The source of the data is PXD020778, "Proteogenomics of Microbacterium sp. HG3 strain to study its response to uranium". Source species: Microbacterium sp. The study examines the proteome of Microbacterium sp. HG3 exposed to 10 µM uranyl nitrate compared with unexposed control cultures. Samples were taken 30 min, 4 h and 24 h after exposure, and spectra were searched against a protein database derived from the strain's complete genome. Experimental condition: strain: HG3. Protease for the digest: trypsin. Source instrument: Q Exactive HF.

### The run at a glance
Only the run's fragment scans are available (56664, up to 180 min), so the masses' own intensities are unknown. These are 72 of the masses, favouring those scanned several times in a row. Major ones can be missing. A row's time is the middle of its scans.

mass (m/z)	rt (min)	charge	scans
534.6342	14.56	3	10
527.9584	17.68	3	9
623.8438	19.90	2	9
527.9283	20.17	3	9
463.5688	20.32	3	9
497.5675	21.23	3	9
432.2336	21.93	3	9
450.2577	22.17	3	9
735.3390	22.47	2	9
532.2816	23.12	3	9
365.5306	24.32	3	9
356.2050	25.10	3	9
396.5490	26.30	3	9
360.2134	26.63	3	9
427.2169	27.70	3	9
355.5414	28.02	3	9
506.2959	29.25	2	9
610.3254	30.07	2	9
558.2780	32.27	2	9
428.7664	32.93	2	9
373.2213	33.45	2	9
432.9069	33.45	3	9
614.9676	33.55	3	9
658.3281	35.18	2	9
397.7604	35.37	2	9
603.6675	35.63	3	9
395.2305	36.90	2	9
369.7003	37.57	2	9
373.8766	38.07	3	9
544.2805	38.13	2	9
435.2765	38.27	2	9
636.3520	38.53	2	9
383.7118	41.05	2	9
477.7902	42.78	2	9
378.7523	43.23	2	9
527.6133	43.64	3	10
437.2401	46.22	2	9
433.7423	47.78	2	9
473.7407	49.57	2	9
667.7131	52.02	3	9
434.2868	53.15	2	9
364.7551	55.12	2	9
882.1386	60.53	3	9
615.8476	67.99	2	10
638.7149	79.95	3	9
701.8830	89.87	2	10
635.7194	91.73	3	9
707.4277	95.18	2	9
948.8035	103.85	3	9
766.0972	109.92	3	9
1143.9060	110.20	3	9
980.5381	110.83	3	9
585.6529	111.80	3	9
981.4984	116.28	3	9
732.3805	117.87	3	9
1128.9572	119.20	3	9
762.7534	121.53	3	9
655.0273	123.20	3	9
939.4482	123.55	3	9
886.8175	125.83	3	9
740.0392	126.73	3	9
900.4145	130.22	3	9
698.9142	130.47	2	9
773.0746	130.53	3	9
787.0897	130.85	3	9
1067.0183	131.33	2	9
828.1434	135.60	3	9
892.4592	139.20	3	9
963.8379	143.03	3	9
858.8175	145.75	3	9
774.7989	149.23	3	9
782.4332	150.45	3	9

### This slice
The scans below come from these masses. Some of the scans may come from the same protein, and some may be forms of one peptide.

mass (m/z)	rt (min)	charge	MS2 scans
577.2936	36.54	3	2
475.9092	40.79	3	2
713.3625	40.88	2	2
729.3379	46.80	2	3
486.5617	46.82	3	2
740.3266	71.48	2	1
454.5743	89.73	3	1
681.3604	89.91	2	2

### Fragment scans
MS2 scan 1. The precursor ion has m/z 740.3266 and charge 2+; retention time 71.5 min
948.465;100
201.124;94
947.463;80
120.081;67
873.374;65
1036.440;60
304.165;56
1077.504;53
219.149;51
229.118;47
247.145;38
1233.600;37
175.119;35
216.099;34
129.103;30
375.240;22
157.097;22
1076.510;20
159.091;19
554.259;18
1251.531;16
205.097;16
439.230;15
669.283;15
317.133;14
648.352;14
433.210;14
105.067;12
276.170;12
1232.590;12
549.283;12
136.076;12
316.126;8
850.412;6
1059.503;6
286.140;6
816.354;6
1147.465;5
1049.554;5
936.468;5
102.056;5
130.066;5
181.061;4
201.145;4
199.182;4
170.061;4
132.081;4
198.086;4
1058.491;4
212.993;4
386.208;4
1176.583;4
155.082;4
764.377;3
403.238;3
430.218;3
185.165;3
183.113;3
Explained peaks:
ion	m/z
imm(F)	120.081
imm(Y)	136.076
y1	175.119
a2	201.124
b2	229.118
y2	276.170
y3	439.230
y4	554.259
y5	669.283
y6	816.354
y7	873.374
y8	1036.440
y9-NH3	1147.465
y10	1251.531
Ranked matches:
  DLSQYGFDDYTR, probability 0.99
Looks chimeric with: VFGVEPSDVTAAMR (2+, m/z 739.87): b2 247.145, b3 304.165, b4 403.238, y5 549.283, y6 648.352, y8 850.412, y9 947.463, y10 1076.510, y12 1232.590

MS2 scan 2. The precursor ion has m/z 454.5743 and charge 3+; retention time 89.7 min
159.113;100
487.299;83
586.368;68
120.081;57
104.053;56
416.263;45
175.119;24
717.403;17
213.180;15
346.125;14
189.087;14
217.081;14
Explained peaks:
ion	m/z
imm(M)	104.053
a2	159.113
y1	175.119
int. TD-CO	189.087
int. TD	217.081
int. TDE	346.125
y3	416.263
y4	487.299
y5	586.368
y6	717.403
Ranked matches:
  SVTDEIMVALQR, probability 0.90

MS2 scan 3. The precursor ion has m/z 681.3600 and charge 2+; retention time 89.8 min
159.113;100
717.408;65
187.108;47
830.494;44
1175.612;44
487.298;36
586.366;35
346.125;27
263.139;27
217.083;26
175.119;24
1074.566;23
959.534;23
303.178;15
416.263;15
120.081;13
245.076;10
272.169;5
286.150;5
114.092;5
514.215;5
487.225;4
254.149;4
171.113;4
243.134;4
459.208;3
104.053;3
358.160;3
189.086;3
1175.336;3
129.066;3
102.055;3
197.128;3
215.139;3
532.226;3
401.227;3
The same neutral mass as scan 2, in a different charge state and at about the same time. The peaks in common include scan 2's y1, y3, y4, y5 and y6.
Explained peaks:
ion	m/z
imm(E)	102.055
imm(M)	104.053
a2	159.113
int. VA	171.113
y1	175.119
b2	187.108
int. TD-CO	189.086
int. EI-CO	215.139
int. TD	217.083
int. EI	243.134
int. DE	245.076
y2-NH3	286.150
y2	303.178
int. TDE	346.125
int. DEI	358.160
y3	416.263
int. TDEI	459.208
y4	487.298
b5-H2O	514.215
b5	532.226
y5	586.366
y6	717.408
y7	830.494
y8	959.534
y9	1074.566
y10	1175.612
Ranked matches:
  SVTDEIMVALQR, probability 0.99

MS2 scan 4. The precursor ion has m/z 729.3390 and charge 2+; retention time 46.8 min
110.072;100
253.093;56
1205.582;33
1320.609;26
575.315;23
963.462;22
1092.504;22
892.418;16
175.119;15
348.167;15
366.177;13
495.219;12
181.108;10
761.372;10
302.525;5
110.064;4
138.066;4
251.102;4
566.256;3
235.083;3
Explained peaks:
ion	m/z
imm(H)	110.072
y1	175.119
b2-H2O	235.083
b2	253.093
b3-H2O	348.167
b3	366.177
b4	495.219
b5	566.256
y5	575.315
y7	761.372
y8	892.418
y9	963.462
y10	1092.504
y11	1205.582
y12	1320.609
Ranked matches:
  HDLEAMADAVTER, probability 0.99

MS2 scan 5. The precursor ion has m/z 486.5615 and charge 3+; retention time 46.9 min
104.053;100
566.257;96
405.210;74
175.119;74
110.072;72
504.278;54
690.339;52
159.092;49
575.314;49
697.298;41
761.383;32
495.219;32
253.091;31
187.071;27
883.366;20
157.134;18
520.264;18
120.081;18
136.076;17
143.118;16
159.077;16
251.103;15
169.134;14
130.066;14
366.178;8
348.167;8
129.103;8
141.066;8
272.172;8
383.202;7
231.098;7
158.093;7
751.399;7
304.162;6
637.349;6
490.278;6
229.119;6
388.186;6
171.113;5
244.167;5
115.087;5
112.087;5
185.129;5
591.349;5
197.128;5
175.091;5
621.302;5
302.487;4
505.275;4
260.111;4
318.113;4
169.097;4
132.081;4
The same neutral mass as scan 4, at another charge and at about the same time. The peaks in common include that scan's b2, b3, b4, b5, y1, y5 and y7.
Explained peaks:
ion	m/z
imm(M)	104.053
imm(H)	110.072
imm(R-NH3)	112.087
int. AV-CO	143.118
y1-NH3	158.093
int. AD-CO	159.077
int. AV	171.113
y1	175.119
int. AD	187.071
int. DL	229.119
int. TE	231.098
b2	253.091
y2	304.162
int. MAD	318.113
b3-H2O	348.167
b3	366.178
y3-NH3	388.186
y3	405.210
b4	495.219
y4	504.278
b5	566.257
y5	575.314
y6	690.339
b6	697.298
y7	761.383
b8	883.366
Ranked matches:
  HDLEAMADAVTER, probability 0.99

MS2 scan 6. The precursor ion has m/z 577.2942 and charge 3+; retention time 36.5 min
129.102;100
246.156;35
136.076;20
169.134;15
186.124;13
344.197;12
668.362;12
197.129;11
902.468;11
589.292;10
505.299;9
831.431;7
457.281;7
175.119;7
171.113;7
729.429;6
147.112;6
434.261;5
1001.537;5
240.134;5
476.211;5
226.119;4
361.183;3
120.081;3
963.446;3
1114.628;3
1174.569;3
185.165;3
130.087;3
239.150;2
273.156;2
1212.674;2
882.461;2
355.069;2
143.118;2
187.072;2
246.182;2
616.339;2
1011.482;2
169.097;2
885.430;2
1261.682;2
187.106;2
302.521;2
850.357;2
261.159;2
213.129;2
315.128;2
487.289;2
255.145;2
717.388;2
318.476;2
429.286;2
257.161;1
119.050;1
Explained peaks:
ion	m/z
y1-H2O	129.102
y1-NH3	130.087
imm(Y)	136.076
a2	143.118
y1	147.112
b2	171.113
y2	246.182
int. GEQ	315.128
y4	434.261
y5-H2O	487.289
y5	505.299
y6	668.362
y8	882.461
b8	963.446
y10	1174.569
Ranked matches:
  LGEQKYEDVYASTVK, probability 0.99
Looks chimeric with: SGKPVFLVANKIDDAR (3+, m/z 577.32): y1 175.119, y2 246.156, b3 273.156, y3 361.183, y4 476.211, y5 589.292, y6 717.388, b7 729.429, y7 831.431, y8 902.468, y9 1001.537, y10 1114.628

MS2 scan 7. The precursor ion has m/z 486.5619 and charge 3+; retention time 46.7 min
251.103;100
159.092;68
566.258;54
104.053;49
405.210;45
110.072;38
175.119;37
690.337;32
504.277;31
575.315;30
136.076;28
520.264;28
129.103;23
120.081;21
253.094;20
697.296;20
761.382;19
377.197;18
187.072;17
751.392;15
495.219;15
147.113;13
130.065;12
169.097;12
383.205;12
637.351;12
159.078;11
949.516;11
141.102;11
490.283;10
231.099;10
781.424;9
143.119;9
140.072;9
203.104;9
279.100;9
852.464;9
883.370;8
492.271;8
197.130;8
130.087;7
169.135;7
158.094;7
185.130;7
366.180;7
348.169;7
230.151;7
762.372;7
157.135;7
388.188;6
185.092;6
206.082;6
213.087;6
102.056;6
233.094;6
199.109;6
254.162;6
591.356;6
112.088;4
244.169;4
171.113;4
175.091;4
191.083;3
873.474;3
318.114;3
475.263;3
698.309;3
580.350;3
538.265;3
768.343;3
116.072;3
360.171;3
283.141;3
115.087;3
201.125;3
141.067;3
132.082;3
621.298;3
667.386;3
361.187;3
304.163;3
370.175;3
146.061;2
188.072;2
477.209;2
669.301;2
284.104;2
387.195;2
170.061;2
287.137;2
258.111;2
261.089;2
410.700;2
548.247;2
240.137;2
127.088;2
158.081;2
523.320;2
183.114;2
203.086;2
Same neutral mass as scan 4, in a different charge state and at about the same time. The peaks in common include scan 4's b2, b3, b4, b5, y1, y5 and y7.
Explained peaks:
ion	m/z
imm(E)	102.056
imm(M)	104.053
imm(H)	110.072
imm(R-NH3)	112.088
y1-NH3	158.094
y1	175.119
y3²⁺	203.104
b2	253.094
int. ADA	258.111
y2-NH3	287.137
y2	304.163
int. MAD	318.114
b3-H2O	348.169
b3	366.180
y3-H2O	387.195
y3-NH3	388.188
y3	405.210
b4-H2O	477.209
b4	495.219
y4	504.277
a5	538.265
b5-H2O	548.247
b5	566.258
y5	575.315
a6	669.301
y6	690.337
b6	697.296
y7	761.382
b7	768.343
b8	883.370
Ranked matches:
  HDLEAMADAVTER, probability 0.99

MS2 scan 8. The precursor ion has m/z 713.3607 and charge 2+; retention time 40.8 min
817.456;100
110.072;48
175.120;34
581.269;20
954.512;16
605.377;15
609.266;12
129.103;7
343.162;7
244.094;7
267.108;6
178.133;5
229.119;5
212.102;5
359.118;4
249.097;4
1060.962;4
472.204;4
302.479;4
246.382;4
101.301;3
Explained peaks:
ion	m/z
imm(H)	110.072
y1	175.120
b2	229.119
int. NE	244.094
int. EH-H2O	249.097
int. EH	267.108
b3	343.162
int. DNE	359.118
b4	472.204
a5	581.269
y5	605.377
b5	609.266
y7	817.456
y8	954.512
Ranked matches:
  IDNEHPDFIAVR, probability 0.99

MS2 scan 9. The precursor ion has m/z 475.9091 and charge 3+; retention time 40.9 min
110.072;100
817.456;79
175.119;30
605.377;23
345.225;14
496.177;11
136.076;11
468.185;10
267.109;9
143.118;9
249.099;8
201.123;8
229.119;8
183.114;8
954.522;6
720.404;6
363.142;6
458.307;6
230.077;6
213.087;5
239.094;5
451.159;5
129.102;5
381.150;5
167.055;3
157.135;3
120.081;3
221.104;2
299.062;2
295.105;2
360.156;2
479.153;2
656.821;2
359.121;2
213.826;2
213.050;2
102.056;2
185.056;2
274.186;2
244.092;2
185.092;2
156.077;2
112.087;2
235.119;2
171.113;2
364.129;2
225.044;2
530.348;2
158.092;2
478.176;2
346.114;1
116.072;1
The same neutral mass as scan 8, in a different charge state and at about the same time. Shared peaks include scan 8's b2, y1, y5, y7 and y8.
Explained peaks:
ion	m/z
imm(E)	102.056
imm(H)	110.072
imm(R-NH3)	112.087
imm(F)	120.081
int. AV-CO	143.118
y1-NH3	158.092
int. AV	171.113
y1	175.119
int. PD-CO	185.092
a2	201.123
int. PD	213.087
b2	229.119
int. DN	230.077
int. HP	235.119
int. NE	244.092
int. EH-H2O	249.099
int. EH	267.109
y2	274.186
y3	345.225
int. DNE	359.121
int. PDF	360.156
int. NEH-H2O	363.142
int. NEH	381.150
y4	458.307
int. DNEH	496.177
y5	605.377
y11²⁺	656.821
y6	720.404
y7	817.456
y8	954.522
Ranked matches:
  IDNEHPDFIAVR, probability 0.99

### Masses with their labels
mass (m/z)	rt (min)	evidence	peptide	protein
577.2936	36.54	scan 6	LGEQKYEDVYASTVK	1-acyl-sn-glycerol-3-phosphate acyltransferase (A0ACD4BAP8)
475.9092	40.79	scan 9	IDNEHPDFIAVR	-
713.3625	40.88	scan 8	IDNEHPDFIAVR	-
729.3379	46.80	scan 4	HDLEAMADAVTER	-
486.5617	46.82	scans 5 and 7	HDLEAMADAVTER	-
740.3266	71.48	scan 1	DLSQYGFDDYTR	betB
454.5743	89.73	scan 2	SVTDEIMVALQR	1-acyl-sn-glycerol-3-phosphate acyltransferase (A0ACD4BAP8)
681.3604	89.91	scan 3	SVTDEIMVALQR	1-acyl-sn-glycerol-3-phosphate acyltransferase (A0ACD4BAP8)

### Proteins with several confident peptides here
- Scans 2, 3 and 6: 2 peptides of 1-acyl-sn-glycerol-3-phosphate acyltransferase (NMQ05_07100, A0ACD4BAP8, Microbacterium maritypicum). These scans cover residues 195-221 of its 229 residues.